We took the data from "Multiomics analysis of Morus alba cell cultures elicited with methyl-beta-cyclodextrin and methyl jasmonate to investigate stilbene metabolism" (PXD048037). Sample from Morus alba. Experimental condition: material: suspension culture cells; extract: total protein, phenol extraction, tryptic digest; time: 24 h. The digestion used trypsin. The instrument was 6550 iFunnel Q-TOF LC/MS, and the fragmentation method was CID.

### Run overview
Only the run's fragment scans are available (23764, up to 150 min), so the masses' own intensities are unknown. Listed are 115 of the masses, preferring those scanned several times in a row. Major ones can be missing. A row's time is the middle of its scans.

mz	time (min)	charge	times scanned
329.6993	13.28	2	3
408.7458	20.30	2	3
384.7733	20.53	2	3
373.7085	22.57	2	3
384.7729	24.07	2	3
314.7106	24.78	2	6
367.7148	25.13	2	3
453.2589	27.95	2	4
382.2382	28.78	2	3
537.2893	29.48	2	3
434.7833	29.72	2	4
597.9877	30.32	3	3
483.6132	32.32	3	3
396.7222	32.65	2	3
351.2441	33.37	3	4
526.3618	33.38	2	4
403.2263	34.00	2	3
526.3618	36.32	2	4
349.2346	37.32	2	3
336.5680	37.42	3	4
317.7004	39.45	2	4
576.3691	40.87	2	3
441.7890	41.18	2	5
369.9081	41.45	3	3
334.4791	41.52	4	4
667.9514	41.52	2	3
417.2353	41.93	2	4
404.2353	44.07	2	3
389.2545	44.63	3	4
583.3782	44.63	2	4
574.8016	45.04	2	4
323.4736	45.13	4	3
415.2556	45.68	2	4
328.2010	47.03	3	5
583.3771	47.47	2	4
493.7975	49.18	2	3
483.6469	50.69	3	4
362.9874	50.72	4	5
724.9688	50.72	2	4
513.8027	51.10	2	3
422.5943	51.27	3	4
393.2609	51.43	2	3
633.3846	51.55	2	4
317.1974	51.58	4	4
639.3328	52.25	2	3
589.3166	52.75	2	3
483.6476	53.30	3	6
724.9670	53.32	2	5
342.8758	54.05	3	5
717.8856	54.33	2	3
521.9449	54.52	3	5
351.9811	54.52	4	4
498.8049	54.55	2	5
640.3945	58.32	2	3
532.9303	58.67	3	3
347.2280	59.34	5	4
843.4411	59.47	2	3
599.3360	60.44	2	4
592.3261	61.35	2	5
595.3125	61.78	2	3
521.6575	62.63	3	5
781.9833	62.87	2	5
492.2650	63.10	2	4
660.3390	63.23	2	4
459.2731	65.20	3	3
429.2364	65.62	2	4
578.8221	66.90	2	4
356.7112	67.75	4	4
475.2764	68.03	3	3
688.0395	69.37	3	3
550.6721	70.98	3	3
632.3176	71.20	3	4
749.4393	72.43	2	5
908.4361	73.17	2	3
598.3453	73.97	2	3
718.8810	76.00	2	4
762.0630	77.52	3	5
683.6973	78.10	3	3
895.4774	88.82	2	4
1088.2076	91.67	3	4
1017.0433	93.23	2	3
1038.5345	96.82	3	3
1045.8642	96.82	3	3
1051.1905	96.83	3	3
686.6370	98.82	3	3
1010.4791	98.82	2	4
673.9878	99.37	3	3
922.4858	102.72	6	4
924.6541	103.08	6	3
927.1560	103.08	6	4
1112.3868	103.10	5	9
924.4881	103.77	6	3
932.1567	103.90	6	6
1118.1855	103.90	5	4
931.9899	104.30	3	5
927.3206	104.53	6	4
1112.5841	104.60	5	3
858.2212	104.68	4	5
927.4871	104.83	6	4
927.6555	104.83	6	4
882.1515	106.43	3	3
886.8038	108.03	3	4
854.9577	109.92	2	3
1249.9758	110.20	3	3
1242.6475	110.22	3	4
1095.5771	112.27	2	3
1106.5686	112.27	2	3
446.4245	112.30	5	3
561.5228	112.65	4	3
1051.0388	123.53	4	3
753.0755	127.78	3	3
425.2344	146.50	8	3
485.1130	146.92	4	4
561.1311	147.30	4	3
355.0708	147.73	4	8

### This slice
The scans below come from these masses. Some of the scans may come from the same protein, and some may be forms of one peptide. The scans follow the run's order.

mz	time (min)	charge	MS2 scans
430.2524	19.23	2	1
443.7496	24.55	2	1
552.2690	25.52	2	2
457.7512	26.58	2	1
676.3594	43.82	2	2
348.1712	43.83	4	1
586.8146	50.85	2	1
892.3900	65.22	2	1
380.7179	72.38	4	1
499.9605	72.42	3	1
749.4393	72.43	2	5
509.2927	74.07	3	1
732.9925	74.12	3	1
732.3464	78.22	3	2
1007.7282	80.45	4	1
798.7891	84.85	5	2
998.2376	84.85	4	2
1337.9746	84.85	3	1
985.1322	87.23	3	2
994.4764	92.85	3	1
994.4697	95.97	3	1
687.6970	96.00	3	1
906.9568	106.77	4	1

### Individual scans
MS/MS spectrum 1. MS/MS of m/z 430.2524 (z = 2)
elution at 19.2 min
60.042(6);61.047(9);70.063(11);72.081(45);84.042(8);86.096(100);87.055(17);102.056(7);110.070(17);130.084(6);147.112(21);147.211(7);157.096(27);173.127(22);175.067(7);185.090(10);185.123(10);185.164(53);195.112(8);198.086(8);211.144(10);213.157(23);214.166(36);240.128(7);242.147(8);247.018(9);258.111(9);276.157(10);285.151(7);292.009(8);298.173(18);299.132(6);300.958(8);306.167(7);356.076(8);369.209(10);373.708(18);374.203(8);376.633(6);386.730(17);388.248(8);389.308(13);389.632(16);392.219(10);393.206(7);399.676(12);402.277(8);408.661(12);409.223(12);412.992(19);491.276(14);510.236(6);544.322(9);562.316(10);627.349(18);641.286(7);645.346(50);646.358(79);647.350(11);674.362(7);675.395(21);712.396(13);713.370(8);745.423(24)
Top candidate: SPLAVSGTK [0.90]
Protein: Delta(3,5)-Delta(2,4)-dienoyl-CoA isomerase (L484_017491, W9QLC1, Morus notabilis)
Assignments:
- y(1), 147.112
- y(4), 392.219
- y(5), 491.276
- y(6), 562.316
- y(7), 675.395
- y(8)^2, 386.730
- b(2), 185.090
- b(3), 298.173
- b(4), 369.209
- b(8), 713.370
- y(1)-NH3, 130.084
- y(4)-H2O, 374.203
- a(2), 157.096
- S immonium, 60.042
- P immonium, 70.063
- V immonium, 72.081
- L/I immonium, 86.096

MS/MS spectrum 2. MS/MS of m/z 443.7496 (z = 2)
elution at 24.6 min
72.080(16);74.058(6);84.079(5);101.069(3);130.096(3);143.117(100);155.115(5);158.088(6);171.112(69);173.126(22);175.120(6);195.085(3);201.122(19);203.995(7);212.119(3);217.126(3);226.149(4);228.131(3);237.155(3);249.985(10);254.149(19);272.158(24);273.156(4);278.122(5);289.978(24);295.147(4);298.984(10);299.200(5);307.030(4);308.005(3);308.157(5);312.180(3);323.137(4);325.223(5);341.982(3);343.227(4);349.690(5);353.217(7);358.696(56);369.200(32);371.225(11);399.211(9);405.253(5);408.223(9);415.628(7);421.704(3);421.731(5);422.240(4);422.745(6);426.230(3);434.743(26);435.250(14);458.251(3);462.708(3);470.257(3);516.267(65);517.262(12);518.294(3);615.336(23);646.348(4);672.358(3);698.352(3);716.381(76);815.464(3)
Top candidate: AVTVFGHR [0.99]
Protein: Glyceraldehyde-3-phosphate dehydrogenase (L484_006727, W9RTC6, Morus notabilis)
Assignments:
- y(1), 175.120
- y(2), 312.180
- y(3), 369.200
- y(4), 516.267
- y(5), 615.336
- y(6), 716.381
- y(6)^2, 358.696
- y(7), 815.464
- y(7)^2, 408.223
- b(2), 171.112
- b(3), 272.158
- b(4), 371.225
- b(5), 518.294
- y(2)-NH3, 295.147
- y(6)-H2O^2, 349.690
- b(3)-H2O, 254.149
- b(4)-H2O, 353.217
- a(2), 143.117
- precursor-H2O^2, 434.743
- int. GH, 195.085
- int. VT, 201.122
- V immonium, 72.080

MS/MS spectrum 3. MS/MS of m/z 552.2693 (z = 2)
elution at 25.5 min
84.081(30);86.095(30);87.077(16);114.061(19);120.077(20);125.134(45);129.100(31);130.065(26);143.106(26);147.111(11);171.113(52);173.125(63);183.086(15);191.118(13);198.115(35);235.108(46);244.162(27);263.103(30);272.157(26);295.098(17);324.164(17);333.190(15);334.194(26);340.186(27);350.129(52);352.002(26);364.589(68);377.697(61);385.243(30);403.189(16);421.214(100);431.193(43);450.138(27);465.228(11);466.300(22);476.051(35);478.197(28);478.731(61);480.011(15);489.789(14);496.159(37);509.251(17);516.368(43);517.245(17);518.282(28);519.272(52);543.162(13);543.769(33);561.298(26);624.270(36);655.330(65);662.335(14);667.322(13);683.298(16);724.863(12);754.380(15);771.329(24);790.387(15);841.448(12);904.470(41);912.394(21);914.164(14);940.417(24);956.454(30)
Top candidate: FDSVHGQWK [0.99]
Protein: Glyceraldehyde-3-phosphate dehydrogenase (L484_006727, W9RTC6, Morus notabilis)
Assignments:
- y(1), 147.111
- y(2), 333.190
- y(4), 518.282
- y(5), 655.330
- y(6)^2, 377.697
- y(7), 841.448
- y(7)^2, 421.214
- y(8), 956.454
- y(8)^2, 478.731
- b(2), 263.103
- b(3), 350.129
- b(7), 771.329
- y(1)-H2O, 129.100
- b(4)-H2O, 431.193
- a(2), 235.108
- int. SVH, 324.164
- K-NH3 immonium, 84.081
- F immonium, 120.077

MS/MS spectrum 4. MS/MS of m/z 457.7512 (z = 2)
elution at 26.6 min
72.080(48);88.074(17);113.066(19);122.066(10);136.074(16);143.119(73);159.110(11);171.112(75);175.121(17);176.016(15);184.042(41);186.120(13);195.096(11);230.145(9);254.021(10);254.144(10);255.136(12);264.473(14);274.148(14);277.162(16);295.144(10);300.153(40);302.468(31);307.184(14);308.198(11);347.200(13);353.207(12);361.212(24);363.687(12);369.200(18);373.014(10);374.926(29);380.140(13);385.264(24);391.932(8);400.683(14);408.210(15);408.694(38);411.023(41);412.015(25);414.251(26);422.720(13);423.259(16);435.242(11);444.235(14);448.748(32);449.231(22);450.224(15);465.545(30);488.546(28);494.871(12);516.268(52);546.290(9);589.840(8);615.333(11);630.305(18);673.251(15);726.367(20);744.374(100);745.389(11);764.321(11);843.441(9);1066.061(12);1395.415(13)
Against scan 2, this peptide measures about 28.00 Da heavier. Shared peaks include scan 2's b(2), y(1), y(3), y(4) and y(5). Moved by the same mass: scan 2's b(3) to 300.153, b(5) to 546.290, y(6) to 744.374.
Top candidate: AVT(fo)VFGHR [0.90]
Protein: Glyceraldehyde-3-phosphate dehydrogenase (L484_006727, W9RTC6, Morus notabilis)
Assignments:
- y(1), 175.121
- y(3), 369.200
- y(4), 516.268
- y(5), 615.333
- y(6), 744.374
- y(7), 843.441
- b(2), 171.112
- b(3), 300.153
- b(5), 546.290
- y(6)-H2O, 726.367
- y(6)-H2O^2, 363.687
- a(2), 143.119
- precursor-NH3^2, 449.231
- V immonium, 72.080

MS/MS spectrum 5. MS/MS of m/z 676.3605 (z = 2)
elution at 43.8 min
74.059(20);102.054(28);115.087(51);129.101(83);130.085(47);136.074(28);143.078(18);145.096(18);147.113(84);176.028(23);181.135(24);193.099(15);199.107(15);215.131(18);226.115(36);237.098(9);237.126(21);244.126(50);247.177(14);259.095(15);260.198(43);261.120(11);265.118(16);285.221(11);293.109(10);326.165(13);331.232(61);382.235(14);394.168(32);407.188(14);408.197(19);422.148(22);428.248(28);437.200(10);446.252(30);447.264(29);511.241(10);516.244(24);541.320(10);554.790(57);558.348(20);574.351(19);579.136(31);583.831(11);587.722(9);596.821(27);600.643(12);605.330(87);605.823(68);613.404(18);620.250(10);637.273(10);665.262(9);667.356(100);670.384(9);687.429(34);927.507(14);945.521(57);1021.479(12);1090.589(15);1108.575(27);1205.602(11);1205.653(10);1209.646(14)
Top candidate: AATYEEIKDAIK [0.99]
Protein: Glyceraldehyde-3-phosphate dehydrogenase (L484_006727, W9RTC6, Morus notabilis)
Assignments:
- y(1), 147.113
- y(2), 260.198
- y(3), 331.232
- y(4), 446.252
- y(5), 574.351
- y(6), 687.429
- y(8), 945.521
- y(9), 1108.575
- y(9)^2, 554.790
- y(10), 1209.646
- y(10)^2, 605.330
- b(2), 143.078
- b(3), 244.126
- b(4), 407.188
- b(6), 665.262
- b(9), 1021.479
- b(9)^2, 511.241
- b(11), 1205.602
- y(1)-H2O, 129.101
- y(1)-NH3, 130.085
- y(4)-H2O, 428.248
- y(8)-H2O, 927.507
- y(9)-H2O, 1090.589
- b(3)-H2O, 226.115
- a(2), 115.087
- precursor-H2O^2, 667.356
- int. TY, 265.118
- int. YE, 293.109
- T immonium, 74.059
- E immonium, 102.054
- Y immonium, 136.074

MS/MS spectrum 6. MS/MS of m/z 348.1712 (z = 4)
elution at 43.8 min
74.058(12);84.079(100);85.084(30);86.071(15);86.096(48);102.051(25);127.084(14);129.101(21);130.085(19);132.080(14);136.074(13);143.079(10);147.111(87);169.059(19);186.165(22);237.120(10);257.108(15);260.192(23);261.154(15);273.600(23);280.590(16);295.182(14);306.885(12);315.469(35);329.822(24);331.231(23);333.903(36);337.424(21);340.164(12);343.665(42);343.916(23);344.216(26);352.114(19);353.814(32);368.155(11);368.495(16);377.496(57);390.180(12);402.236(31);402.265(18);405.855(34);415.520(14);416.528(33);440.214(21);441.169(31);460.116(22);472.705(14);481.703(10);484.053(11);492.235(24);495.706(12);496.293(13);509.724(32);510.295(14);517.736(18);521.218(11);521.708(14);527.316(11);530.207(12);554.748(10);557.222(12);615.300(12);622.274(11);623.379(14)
Against scan 5, the neutral mass is about 37.95 Da heavier. The peaks in common include scan 5's b(2), y(1), y(2) and y(3). Moved by the same mass, divided by the ion's charge: that scan's b(9)^2 to 530.207.
Top candidate: AATYEEIKDAIK + a calcium ion in place of two protons (+37.947 Da) (site open) [0.90]
Protein: Glyceraldehyde-3-phosphate dehydrogenase (L484_006727, W9RTC6, Morus notabilis)
Assignments:
- y(1), 147.111
- y(1)^2, 74.058
- y(2), 260.192
- y(3), 331.231
- y(6)^2, 344.216
- y(8)^2, 492.235
- y(10)^3, 416.528
- y(11)^3, 440.214
- b(2), 143.079
- b(8)^2, 472.705
- b(9)^2, 530.207
- b(11)^2, 622.274
- y(1)-H2O, 129.101
- y(1)-NH3, 130.085
- y(10)-H2O^2, 615.300
- b(9)-H2O^2, 521.218
- b(9)-NH3^2, 521.708
- b(10)-NH3^2, 557.222
- precursor-H2O^4, 343.665
- precursor-NH3^4, 343.916
- K-NH3 immonium, 84.079
- L/I immonium, 86.096
- Y immonium, 136.074

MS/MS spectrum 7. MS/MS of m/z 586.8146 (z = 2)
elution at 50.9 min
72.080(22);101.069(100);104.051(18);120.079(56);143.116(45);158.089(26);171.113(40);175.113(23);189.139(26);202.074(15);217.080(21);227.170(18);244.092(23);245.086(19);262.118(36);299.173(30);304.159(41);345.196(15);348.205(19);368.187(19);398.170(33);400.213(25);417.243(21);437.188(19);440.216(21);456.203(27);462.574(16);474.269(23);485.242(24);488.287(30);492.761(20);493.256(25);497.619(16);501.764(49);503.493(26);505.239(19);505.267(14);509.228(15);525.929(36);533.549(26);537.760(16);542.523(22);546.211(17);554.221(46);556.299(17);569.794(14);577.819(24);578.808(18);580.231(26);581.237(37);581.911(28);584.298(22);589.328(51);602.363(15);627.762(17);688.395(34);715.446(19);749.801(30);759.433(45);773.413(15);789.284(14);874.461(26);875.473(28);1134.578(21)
Top candidate: GLQDAVTAIER [0.90]
Protein: Delta(3,5)-Delta(2,4)-dienoyl-CoA isomerase (L484_017491, W9QLC1, Morus notabilis)
Assignments:
- y(2), 304.159
- y(3), 417.243
- y(4), 488.287
- y(5), 589.328
- y(6), 688.395
- y(7), 759.433
- y(8), 874.461
- y(9)^2, 501.764
- b(2), 171.113
- b(3), 299.173
- b(5), 485.242
- b(6), 584.298
- y(3)-NH3, 400.213
- y(9)-H2O^2, 492.761
- y(9)-NH3^2, 493.256
- a(2), 143.116
- precursor-H2O^2, 577.819
- V immonium, 72.080
- Q immonium, 101.069

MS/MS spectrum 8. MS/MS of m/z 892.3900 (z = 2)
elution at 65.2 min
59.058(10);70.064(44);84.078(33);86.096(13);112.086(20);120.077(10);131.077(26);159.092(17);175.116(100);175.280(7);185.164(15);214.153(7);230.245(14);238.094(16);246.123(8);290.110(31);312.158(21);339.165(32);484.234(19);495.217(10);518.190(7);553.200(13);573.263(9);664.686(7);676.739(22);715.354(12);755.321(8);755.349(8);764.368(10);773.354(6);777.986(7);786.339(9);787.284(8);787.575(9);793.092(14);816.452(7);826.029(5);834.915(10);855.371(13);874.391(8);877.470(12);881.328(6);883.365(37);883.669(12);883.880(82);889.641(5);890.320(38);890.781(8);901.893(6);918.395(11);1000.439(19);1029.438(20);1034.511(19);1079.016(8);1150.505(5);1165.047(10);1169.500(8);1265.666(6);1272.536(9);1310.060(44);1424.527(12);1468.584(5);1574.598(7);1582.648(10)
Top candidate: none found

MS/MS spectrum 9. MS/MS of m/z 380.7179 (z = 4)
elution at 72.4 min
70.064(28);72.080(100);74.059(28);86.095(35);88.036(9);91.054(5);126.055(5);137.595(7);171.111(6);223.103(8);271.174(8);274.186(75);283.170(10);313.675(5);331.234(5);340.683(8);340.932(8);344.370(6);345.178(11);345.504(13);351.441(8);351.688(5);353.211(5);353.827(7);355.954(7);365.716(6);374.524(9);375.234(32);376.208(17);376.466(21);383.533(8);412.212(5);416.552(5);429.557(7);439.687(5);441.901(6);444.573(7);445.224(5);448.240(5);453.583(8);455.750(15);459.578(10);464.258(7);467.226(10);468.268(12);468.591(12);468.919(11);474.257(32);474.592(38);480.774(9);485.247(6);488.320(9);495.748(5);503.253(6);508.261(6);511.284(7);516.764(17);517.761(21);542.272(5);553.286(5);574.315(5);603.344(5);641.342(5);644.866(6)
Top candidate: VPTVNVSVVDLTVR with a sodium ion in place of a proton (+21.982 Da); the site is not settled [0.30] or other [0.70]
Protein: a variant or close relative of Glyceraldehyde-3-phosphate dehydrogenase (L484_006727, W9RTC6, Morus notabilis), if the peptide is right
Assignments:
- y(2), 274.186
- y(2)^2, 137.595
- y(3), 375.234
- y(4), 488.320
- y(8)^2, 455.750
- b(5), 511.284
- precursor-H2O^4, 376.208
- P immonium, 70.064
- V immonium, 72.080
- T immonium, 74.059
- L/I immonium, 86.095

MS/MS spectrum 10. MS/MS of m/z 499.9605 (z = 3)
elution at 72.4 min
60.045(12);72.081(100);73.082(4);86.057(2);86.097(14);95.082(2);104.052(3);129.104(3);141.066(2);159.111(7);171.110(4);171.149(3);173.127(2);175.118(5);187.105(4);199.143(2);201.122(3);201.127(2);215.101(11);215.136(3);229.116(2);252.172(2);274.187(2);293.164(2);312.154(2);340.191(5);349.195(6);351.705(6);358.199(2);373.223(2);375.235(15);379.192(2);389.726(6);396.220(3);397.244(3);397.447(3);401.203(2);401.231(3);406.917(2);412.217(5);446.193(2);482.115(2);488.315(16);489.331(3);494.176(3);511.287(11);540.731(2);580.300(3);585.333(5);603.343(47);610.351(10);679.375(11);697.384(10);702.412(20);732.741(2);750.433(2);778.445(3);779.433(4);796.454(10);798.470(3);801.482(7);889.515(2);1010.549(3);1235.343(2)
Top candidate: VPTVNVSVVDLTVR [0.99]
Protein: a variant or close relative of Glyceraldehyde-3-phosphate dehydrogenase (L484_006727, W9RTC6, Morus notabilis)
Assignments:
- y(1), 175.118
- y(2), 274.187
- y(3), 375.235
- y(4), 488.315
- y(5), 603.343
- y(6), 702.412
- y(6)^2, 351.705
- y(7), 801.482
- b(4), 397.244
- b(5), 511.287
- b(6), 610.351
- b(7), 697.384
- b(8), 796.454
- b(10), 1010.549
- y(5)-H2O, 585.333
- b(7)-H2O, 679.375
- b(8)-H2O, 778.445
- b(8)-NH3, 779.433
- int. VV-CO, 171.149
- int. TV-CO, 173.127
- int. VV, 199.143
- int. TV, 201.122
- int. VD, 215.101
- int. DL, 229.116
- int. SVVD, 401.203
- int. PTVN, 412.217
- S immonium, 60.045
- V immonium, 72.081
- L/I immonium, 86.097

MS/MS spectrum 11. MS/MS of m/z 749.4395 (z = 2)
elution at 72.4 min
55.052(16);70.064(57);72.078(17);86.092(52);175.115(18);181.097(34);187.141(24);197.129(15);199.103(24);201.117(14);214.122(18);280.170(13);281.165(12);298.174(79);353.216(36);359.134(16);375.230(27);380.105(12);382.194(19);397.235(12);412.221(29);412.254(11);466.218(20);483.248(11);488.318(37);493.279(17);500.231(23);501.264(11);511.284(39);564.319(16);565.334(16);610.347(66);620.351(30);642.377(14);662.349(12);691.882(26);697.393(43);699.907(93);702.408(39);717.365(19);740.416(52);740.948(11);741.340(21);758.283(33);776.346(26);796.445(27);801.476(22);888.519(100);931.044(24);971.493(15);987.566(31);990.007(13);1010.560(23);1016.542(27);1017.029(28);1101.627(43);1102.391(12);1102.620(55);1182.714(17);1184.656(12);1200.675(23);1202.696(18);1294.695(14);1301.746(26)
Same neutral mass as scan 10, at another charge and at about the same time. Recurring here: that scan's b(7), b(8), b(10), y(1), y(3), y(4), y(6) and y(7).
Top candidate: VPTVNVSVVDLTVR [0.99]
Protein: a variant or close relative of Glyceraldehyde-3-phosphate dehydrogenase (L484_006727, W9RTC6, Morus notabilis)
Assignments:
- y(1), 175.115
- y(3), 375.230
- y(4), 488.318
- y(6), 702.408
- y(7), 801.476
- y(8), 888.519
- y(9), 987.566
- y(10), 1101.627
- y(11), 1200.675
- y(12), 1301.746
- y(13)^2, 699.907
- b(2), 197.129
- b(3), 298.174
- b(4), 397.235
- b(5), 511.284
- b(6), 610.347
- b(7), 697.393
- b(8), 796.445
- b(10), 1010.560
- y(12)-H2O^2, 642.377
- b(3)-H2O, 280.170
- b(5)-H2O, 493.279
- precursor-H2O^2, 740.416
- P immonium, 70.064
- V immonium, 72.078

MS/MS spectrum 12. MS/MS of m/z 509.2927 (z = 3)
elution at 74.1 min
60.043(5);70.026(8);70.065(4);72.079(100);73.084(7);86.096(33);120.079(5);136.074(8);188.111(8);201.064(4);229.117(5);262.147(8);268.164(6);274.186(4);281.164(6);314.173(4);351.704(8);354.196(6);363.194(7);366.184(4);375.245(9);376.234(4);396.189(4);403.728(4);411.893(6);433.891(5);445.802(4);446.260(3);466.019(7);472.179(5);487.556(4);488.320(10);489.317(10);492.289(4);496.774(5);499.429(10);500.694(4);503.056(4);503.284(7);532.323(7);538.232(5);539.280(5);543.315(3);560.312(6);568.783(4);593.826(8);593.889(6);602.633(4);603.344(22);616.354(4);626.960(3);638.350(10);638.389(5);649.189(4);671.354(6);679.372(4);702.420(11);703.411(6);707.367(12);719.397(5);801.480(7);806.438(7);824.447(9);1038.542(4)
Compared with scan 11, this peptide measures about 27.99 Da heavier. The peaks in common include scan 11's y(4) and y(7). Moved by the same mass: that scan's b(5) to 539.280, b(6) to 638.350, b(8) to 824.447, b(10) to 1038.542.
Top candidate: (fo)-VPTVNVSVVDLTVR [0.85] or other [0.15]
Protein: a variant or close relative of Glyceraldehyde-3-phosphate dehydrogenase (L484_006727, W9RTC6, Morus notabilis)
Assignments:
- y(2), 274.186
- y(4), 488.320
- y(5), 603.344
- y(7), 801.480
- b(5), 539.280
- b(6), 638.350
- b(8), 824.447
- b(10), 1038.542
- b(7)-H2O, 707.367
- b(8)-H2O, 806.438
- precursor-H2O^3, 503.284
- int. DL, 229.117
- int. VVD, 314.173
- S immonium, 60.043
- P immonium, 70.065
- V immonium, 72.079
- L/I immonium, 86.096
- V immonium M+1, 73.084

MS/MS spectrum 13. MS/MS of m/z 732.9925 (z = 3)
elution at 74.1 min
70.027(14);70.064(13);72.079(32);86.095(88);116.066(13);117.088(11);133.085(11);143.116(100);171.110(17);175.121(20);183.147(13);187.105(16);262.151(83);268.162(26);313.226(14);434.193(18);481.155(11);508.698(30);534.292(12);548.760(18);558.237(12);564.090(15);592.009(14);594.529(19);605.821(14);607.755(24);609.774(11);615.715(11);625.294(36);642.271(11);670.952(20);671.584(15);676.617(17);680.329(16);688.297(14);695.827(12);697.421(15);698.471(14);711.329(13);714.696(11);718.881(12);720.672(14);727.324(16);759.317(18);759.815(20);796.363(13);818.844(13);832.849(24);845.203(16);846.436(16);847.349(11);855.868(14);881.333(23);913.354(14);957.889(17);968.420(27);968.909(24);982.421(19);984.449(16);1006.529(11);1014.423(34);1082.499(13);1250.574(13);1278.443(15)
Top candidate: GILGYTEEDVVSTDFVGDSR plus a calcium ion in place of two protons (+37.947 Da), site not determined [0.40] or other [0.60]
Protein: Glyceraldehyde-3-phosphate dehydrogenase (L484_006727, W9RTC6, Morus notabilis), if the peptide is right
Assignments:
- y(1), 175.121
- y(2), 262.151
- y(4), 434.193
- y(6), 680.329
- y(10), 1082.499
- y(15)^2, 847.349
- b(2), 171.110
- a(2), 143.116
- precursor-NH3^3, 727.324
- int. ED(ca)VV, 481.155
- V immonium, 72.079
- L/I immonium, 86.095

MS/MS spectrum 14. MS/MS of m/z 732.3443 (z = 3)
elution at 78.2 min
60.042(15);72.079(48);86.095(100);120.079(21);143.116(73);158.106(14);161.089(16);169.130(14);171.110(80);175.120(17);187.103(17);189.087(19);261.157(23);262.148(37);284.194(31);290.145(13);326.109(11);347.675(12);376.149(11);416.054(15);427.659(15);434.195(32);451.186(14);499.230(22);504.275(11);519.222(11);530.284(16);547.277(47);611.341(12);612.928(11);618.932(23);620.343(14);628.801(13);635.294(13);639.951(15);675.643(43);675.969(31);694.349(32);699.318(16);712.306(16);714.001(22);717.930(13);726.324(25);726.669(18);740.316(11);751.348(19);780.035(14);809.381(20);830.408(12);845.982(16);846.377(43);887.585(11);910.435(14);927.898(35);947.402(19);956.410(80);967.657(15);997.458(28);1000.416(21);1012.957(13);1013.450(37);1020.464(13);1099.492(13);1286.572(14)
Top candidate: GILGYTEEDVVSTDFIGDSR + a sodium ion in place of a proton (+21.982 Da) (site open) [0.90]
Protein: a variant or close relative of Glyceraldehyde-3-phosphate dehydrogenase (L484_006727, W9RTC6, Morus notabilis)
Assignments:
- y(1), 175.120
- y(2), 262.148
- y(4), 434.195
- y(5), 547.277
- y(6), 694.349
- y(6)^2, 347.675
- y(7), 809.381
- y(8), 910.435
- y(9), 997.458
- y(9)^2, 499.230
- y(15)^2, 846.377
- y(16)^2, 927.898
- y(17)^2, 956.410
- y(18)^2, 1012.957
- b(2), 171.110
- b(3), 284.194
- b(5), 504.275
- b(9), 1000.416
- b(10), 1099.492
- y(17)-H2O^2, 947.402
- a(2), 143.116
- precursor-H2O^3, 726.324
- precursor-NH3^3, 726.669
- int. ST-CO, 161.089
- int. ST, 189.087
- int. FI, 261.157
- V immonium, 72.079
- L/I immonium, 86.095
- F immonium, 120.079

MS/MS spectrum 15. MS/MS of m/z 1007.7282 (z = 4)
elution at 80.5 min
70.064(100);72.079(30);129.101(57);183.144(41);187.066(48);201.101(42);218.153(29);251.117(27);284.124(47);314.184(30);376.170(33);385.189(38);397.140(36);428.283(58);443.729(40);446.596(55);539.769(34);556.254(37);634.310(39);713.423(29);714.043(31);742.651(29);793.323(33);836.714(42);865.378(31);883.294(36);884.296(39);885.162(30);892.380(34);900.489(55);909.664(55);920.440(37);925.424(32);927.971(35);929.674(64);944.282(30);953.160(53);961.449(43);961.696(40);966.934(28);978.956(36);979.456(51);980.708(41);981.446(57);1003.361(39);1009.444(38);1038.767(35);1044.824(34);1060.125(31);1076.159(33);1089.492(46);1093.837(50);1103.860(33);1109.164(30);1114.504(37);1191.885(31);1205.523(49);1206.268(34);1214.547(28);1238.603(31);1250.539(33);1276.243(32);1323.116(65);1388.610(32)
Top candidate: DAPM(ox)FVVGVNEHEYKPELDIVSNASC(cam)TTNC(cam)LAPLAK, carrying a sodium ion in place of a proton (+21.982 Da) at an undetermined site [0.35] or other [0.65]
Protein: Glyceraldehyde-3-phosphate dehydrogenase (L484_006727, W9RTC6, Morus notabilis), if the peptide is right
Assignments:
- y(2), 218.153
- y(4), 428.283
- y(18)^2, 978.956
- b(3), 284.124
- b(22)^3, 836.714
- y(1)-H2O, 129.101
- P immonium, 70.064
- V immonium, 72.079
- y(18)^2 M+1, 979.456

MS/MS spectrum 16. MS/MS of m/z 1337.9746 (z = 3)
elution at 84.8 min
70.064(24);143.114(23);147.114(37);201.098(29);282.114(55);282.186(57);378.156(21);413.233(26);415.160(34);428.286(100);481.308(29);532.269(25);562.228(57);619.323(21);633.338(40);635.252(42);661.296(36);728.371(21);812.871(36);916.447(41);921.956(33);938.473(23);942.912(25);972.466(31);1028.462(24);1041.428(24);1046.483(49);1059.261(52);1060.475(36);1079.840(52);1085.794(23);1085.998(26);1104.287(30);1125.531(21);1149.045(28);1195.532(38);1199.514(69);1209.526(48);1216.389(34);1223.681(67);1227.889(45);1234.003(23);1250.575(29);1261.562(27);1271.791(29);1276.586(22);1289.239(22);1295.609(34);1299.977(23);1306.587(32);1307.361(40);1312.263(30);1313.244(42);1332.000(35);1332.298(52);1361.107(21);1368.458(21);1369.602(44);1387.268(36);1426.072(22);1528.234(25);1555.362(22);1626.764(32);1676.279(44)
Top candidate: DAPMFVVGVNEHEYKPELDIVSNASC(cam)TTNC(cam)LAPLAK, carrying a sodium ion in place of a proton (+21.982 Da) at an undetermined site [0.40] or other [0.60]
Protein: Glyceraldehyde-3-phosphate dehydrogenase (L484_006727, W9RTC6, Morus notabilis), if the peptide is right
Assignments:
- y(1), 147.114
- y(4), 428.286
- y(29)^2, 1626.764
- y(30)^2, 1676.279
- b(4), 415.160
- b(5), 562.228
- b(6), 661.296
- b(9), 916.447
- precursor-NH3^3, 1332.298
- P immonium, 70.064

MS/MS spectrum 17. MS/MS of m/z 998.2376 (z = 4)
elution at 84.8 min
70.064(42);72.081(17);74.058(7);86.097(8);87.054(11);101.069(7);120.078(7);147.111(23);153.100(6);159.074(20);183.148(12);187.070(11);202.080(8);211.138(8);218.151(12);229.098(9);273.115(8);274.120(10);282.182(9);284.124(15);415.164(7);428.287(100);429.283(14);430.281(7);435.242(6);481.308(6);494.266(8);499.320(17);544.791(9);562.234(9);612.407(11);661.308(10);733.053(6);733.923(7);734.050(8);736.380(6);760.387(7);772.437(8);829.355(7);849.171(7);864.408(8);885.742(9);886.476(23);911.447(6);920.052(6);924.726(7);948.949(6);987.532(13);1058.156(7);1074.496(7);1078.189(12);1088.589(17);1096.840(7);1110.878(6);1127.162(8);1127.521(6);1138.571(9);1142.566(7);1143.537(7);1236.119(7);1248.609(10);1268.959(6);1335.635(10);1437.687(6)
Top candidate: DAPMFVVGVNEHEYKPELDIVSNASC(cam)TTNC(cam)LAPLAK [0.90]
Protein: Glyceraldehyde-3-phosphate dehydrogenase (L484_006727, W9RTC6, Morus notabilis)
Assignments:
- y(1), 147.111
- y(2), 218.151
- y(4), 428.287
- y(5), 499.320
- y(6), 612.407
- y(7), 772.437
- y(8), 886.476
- y(9), 987.532
- y(9)^2, 494.266
- y(10), 1088.589
- y(10)^2, 544.791
- y(11), 1248.609
- y(12), 1335.635
- b(2), 187.070
- b(3), 284.124
- b(4), 415.164
- b(5), 562.234
- b(6), 661.308
- b(20)^2, 1142.566
- a(2), 159.074
- int. SN, 202.080
- int. C(cam)L, 274.120
- int. LAP, 282.182
- P immonium, 70.064
- V immonium, 72.081
- L/I immonium, 86.097
- N immonium, 87.054
- F immonium, 120.078

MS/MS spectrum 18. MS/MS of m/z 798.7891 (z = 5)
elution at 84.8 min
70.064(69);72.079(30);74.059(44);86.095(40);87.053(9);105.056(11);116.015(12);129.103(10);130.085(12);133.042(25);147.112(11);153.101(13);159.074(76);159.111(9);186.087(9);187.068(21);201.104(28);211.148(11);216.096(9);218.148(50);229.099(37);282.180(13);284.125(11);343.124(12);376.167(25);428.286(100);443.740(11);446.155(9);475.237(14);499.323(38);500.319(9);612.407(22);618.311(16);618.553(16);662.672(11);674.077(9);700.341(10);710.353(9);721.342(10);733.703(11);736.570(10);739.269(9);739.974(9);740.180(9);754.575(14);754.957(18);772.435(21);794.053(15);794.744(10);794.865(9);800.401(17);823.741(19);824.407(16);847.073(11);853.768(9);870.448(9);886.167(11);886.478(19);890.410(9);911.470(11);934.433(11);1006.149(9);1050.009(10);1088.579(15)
Same neutral mass as scan 17, in a different charge state and at about the same time. Shared peaks include scan 17's y(1), y(2), y(4), y(5), y(6), y(7), y(8) and y(10).
Top candidate: DAPMFVVGVNEHEYKPELDIVSNASC(cam)TTNC(cam)LAPLAK [0.90]
Protein: Glyceraldehyde-3-phosphate dehydrogenase (L484_006727, W9RTC6, Morus notabilis)
Assignments:
- y(1), 147.112
- y(1)^2, 74.059
- y(2), 218.148
- y(4), 428.286
- y(5), 499.323
- y(6), 612.407
- y(7), 772.435
- y(8), 886.478
- y(8)^2, 443.740
- y(10), 1088.579
- b(2), 187.068
- b(3), 284.125
- b(14)^2, 794.865
- y(1)-H2O, 129.103
- y(1)-NH3, 130.085
- a(2), 159.074
- int. NA, 186.087
- int. PM-CO, 201.104
- int. TN, 216.096
- int. PM, 229.099
- int. LAP, 282.180
- int. PMF, 376.167
- int. PMFV, 475.237
- P immonium, 70.064
- V immonium, 72.079
- L/I immonium, 86.095
- C(cam) immonium, 133.042

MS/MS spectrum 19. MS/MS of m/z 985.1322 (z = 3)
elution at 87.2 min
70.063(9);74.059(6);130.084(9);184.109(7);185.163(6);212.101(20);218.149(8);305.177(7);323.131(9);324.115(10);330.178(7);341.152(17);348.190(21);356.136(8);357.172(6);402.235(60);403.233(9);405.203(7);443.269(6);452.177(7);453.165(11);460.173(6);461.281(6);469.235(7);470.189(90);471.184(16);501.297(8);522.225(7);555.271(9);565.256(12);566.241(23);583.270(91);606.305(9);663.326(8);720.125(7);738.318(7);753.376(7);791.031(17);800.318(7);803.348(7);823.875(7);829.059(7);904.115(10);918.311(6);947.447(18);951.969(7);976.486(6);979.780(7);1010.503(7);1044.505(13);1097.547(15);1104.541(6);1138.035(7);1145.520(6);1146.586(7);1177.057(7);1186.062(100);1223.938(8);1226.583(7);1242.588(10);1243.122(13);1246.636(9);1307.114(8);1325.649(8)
Top candidate: NPEEIPWGESGADFVVESTGVFTDKDK [0.90]
Protein: a variant or close relative of Glyceraldehyde-3-phosphate dehydrogenase (L484_006727, W9RTC6, Morus notabilis)
Assignments:
- y(1)^2, 74.059
- y(5), 606.305
- y(6), 753.376
- y(9), 1010.503
- y(10), 1097.547
- y(11), 1226.583
- y(12), 1325.649
- y(12)^2, 663.326
- y(20)^2, 1044.505
- y(22)^2, 1186.062
- y(23)^2, 1242.588
- y(24)^2, 1307.114
- b(2), 212.101
- b(3), 341.152
- b(4), 470.189
- b(5), 583.270
- y(1)-NH3, 130.084
- y(22)-H2O^2, 1177.057
- b(3)-H2O, 323.131
- b(3)-NH3, 324.115
- b(4)-H2O, 452.177
- b(4)-NH3, 453.165
- b(5)-H2O, 565.256
- b(5)-NH3, 566.241
- a(2), 184.109
- a(5), 555.271
- P immonium, 70.063
Looks chimeric with: FTVIFDTGSSNLWVPSAK (2+, m/z 985.01): y(2) 218.149, y(3) 305.177, b(3) 348.190, y(4) 402.235, y(5) 501.297, y(12) 1246.636

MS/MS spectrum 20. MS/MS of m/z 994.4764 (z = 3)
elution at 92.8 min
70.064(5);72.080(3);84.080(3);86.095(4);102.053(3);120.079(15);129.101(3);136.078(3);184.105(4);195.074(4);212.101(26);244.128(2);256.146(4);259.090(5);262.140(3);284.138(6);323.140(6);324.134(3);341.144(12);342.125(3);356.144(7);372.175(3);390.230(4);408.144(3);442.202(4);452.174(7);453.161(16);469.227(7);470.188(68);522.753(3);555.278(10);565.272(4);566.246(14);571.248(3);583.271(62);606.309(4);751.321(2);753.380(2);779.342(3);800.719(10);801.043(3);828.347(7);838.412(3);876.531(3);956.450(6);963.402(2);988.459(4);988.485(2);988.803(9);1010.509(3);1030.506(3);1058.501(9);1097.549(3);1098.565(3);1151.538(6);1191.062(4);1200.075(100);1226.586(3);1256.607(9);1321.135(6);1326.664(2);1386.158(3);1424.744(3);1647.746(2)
Top candidate: no reliable match

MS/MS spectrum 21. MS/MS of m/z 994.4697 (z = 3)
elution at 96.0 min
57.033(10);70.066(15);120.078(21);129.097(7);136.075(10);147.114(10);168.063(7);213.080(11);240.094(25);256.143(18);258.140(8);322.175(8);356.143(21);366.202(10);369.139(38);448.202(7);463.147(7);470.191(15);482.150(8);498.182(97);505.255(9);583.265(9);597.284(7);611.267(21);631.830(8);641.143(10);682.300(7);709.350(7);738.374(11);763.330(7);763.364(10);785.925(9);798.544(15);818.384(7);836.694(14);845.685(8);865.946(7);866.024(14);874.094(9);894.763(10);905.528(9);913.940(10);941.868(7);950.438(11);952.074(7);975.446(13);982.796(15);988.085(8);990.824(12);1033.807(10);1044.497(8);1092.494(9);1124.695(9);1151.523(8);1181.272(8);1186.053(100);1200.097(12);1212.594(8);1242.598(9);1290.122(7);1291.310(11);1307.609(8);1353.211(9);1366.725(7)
Top candidate: (fo)-NPEEIPWGESGADFVVESTGVFTDKDK [0.40] or other [0.60]
Protein: a variant or close relative of Glyceraldehyde-3-phosphate dehydrogenase (L484_006727, W9RTC6, Morus notabilis), if the peptide is right
Assignments:
- y(1), 147.114
- y(4), 505.255
- y(20)^2, 1044.497
- y(22)^2, 1186.053
- y(23)^2, 1242.598
- b(2), 240.094
- b(3), 369.139
- b(4), 498.182
- b(5), 611.267
- int. PEE, 356.143
- P immonium, 70.066
- F immonium, 120.078

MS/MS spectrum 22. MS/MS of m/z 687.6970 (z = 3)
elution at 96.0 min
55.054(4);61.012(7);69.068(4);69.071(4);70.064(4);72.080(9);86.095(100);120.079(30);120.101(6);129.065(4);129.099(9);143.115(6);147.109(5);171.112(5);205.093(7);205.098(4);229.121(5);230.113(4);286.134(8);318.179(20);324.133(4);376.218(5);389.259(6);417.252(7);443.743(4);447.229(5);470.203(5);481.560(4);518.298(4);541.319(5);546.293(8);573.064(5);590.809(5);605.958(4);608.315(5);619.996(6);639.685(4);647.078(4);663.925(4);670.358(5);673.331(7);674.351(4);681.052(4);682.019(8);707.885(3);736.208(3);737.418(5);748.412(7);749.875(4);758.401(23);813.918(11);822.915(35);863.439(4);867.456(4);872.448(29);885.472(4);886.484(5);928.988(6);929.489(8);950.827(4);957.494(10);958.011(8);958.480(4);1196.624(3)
Top candidate: FGIVEGLMT(fo)TVHSITATQK [0.50] or FGIVEGLMTT(fo)VHSITATQK [0.35]
The fragments leave the site open.
Protein: Glyceraldehyde-3-phosphate dehydrogenase (L484_006727, W9RTC6, Morus notabilis)
Assignments for the first candidate:
- y(3), 376.218
- y(7), 748.412
- y(8), 885.472
- y(12)^2, 673.331
- y(14)^2, 758.401
- y(15)^2, 822.915
- y(16)^2, 872.448
- y(17)^2, 928.988
- y(18)^2, 957.494
- b(2), 205.098
- b(3), 318.179
- b(4), 417.252
- b(5), 546.293
- y(8)-H2O, 867.456
- y(11)-H2O, 1196.624
- y(14)-NH3^2, 749.875
- y(15)-H2O^2, 813.918
- y(16)-H2O^2, 863.439
- b(9)-H2O, 958.480
- a(5), 518.298
- precursor-NH3^3, 682.019
- int. GI, 171.112
- int. TQ, 230.113
- V immonium, 72.080
- L/I immonium, 86.095
- F immonium, 120.079
- y(17)^2 M+1, 929.489

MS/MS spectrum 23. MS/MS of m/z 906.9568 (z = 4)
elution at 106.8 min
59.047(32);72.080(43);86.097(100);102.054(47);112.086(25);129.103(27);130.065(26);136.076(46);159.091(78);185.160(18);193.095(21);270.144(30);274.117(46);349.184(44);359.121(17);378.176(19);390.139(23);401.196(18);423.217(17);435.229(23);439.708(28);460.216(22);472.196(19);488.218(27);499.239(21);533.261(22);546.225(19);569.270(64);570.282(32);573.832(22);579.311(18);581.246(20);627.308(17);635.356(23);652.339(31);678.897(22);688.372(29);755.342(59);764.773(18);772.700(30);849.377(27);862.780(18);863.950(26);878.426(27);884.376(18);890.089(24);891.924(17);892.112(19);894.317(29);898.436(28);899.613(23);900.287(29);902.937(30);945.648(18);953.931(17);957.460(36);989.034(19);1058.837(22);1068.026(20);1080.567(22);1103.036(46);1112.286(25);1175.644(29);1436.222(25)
Top candidate: SSIFDAKAGIALNSNFVKLVSWYDNEWGYSSR [0.60] or other [0.40]
Protein: Glyceraldehyde-3-phosphate dehydrogenase (L484_006727, W9RTC6, Morus notabilis), if the peptide is right
Assignments:
- y(3), 349.184
- y(5), 569.270
- y(6), 755.342
- y(6)^2, 378.176
- y(7), 884.376
- b(4), 435.229
- b(14)^2, 688.372
- b(19)^2, 989.034
- b(3)-H2O, 270.144
- b(12)-NH3^2, 579.311
- int. DNE, 359.121
- V immonium, 72.080
- L/I immonium, 86.097
- E immonium, 102.054
- R-NH3 immonium, 112.086
- Y immonium, 136.076
- W immonium, 159.091

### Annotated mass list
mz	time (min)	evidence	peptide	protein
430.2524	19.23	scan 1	SPLAVSGTK	Delta(3,5)-Delta(2,4)-dienoyl-CoA isomerase (W9QLC1)
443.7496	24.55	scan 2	AVTVFGHR	Glyceraldehyde-3-phosphate dehydrogenase (W9RTC6)
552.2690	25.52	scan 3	FDSVHGQWK	Glyceraldehyde-3-phosphate dehydrogenase (W9RTC6)
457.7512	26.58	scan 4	AVT(fo)VFGHR	Glyceraldehyde-3-phosphate dehydrogenase (W9RTC6)
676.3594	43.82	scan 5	AATYEEIKDAIK	Glyceraldehyde-3-phosphate dehydrogenase (W9RTC6)
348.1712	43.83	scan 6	AATYEEIKDAIK + a calcium ion in place of two protons (+37.947 Da) (site open)	Glyceraldehyde-3-phosphate dehydrogenase (W9RTC6)
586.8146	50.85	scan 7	GLQDAVTAIER	Delta(3,5)-Delta(2,4)-dienoyl-CoA isomerase (W9QLC1)
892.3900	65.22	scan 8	not assigned	-
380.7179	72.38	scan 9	VPTVNVSVVDLTVR + a sodium ion in place of a proton (+21.982 Da) (site open) (only a guess)	a variant or close relative of Glyceraldehyde-3-phosphate dehydrogenase (W9RTC6), if the peptide is right
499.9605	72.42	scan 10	VPTVNVSVVDLTVR	a variant or close relative of Glyceraldehyde-3-phosphate dehydrogenase (W9RTC6)
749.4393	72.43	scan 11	VPTVNVSVVDLTVR	a variant or close relative of Glyceraldehyde-3-phosphate dehydrogenase (W9RTC6)
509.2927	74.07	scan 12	(fo)-VPTVNVSVVDLTVR	a variant or close relative of Glyceraldehyde-3-phosphate dehydrogenase (W9RTC6)
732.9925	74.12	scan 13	GILGYTEEDVVSTDFVGDSR with a calcium ion in place of two protons (+37.947 Da); the site is not settled (only a guess)	Glyceraldehyde-3-phosphate dehydrogenase (W9RTC6), if the peptide is right
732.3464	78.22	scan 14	GILGYTEEDVVSTDFIGDSR with a sodium ion in place of a proton (+21.982 Da); the site is not settled	a variant or close relative of Glyceraldehyde-3-phosphate dehydrogenase (W9RTC6)
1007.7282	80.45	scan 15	DAPM(ox)FVVGVNEHEYKPELDIVSNASC(cam)TTNC(cam)LAPLAK and a sodium ion in place of a proton (+21.982 Da), position not fixed by the fragments (only a guess)	Glyceraldehyde-3-phosphate dehydrogenase (W9RTC6), if the peptide is right
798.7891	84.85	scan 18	DAPMFVVGVNEHEYKPELDIVSNASC(cam)TTNC(cam)LAPLAK	Glyceraldehyde-3-phosphate dehydrogenase (W9RTC6)
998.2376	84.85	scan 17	DAPMFVVGVNEHEYKPELDIVSNASC(cam)TTNC(cam)LAPLAK	Glyceraldehyde-3-phosphate dehydrogenase (W9RTC6)
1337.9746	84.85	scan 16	DAPMFVVGVNEHEYKPELDIVSNASC(cam)TTNC(cam)LAPLAK + a sodium ion in place of a proton (+21.982 Da) (site open) (only a guess)	Glyceraldehyde-3-phosphate dehydrogenase (W9RTC6), if the peptide is right
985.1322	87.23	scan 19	NPEEIPWGESGADFVVESTGVFTDKDK	a variant or close relative of Glyceraldehyde-3-phosphate dehydrogenase (W9RTC6)
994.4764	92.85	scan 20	not assigned	-
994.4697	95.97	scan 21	(fo)-NPEEIPWGESGADFVVESTGVFTDKDK (only a guess)	a variant or close relative of Glyceraldehyde-3-phosphate dehydrogenase (W9RTC6), if the peptide is right
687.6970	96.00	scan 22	FGIVEGLMT(fo)TVHSITATQK (site uncertain)	Glyceraldehyde-3-phosphate dehydrogenase (W9RTC6)
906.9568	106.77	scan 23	SSIFDAKAGIALNSNFVKLVSWYDNEWGYSSR (uncertain)	Glyceraldehyde-3-phosphate dehydrogenase (W9RTC6), if the peptide is right

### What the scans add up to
- Scans 1 and 7: 2 peptides of Delta(3,5)-Delta(2,4)-dienoyl-CoA isomerase (L484_017491, W9QLC1, Morus notabilis). These scans cover residues 99-109 and 218-226 of its 275 residues.
- Scans 2, 3, 4, 5, 6, 10, 11, 12, 14, 17, 18, 19 and 22: 8 peptides of Glyceraldehyde-3-phosphate dehydrogenase (L484_006727, W9RTC6, Morus notabilis) or of its close relatives. Scans 9, 13, 15, 16, 21 and 23 may belong here too.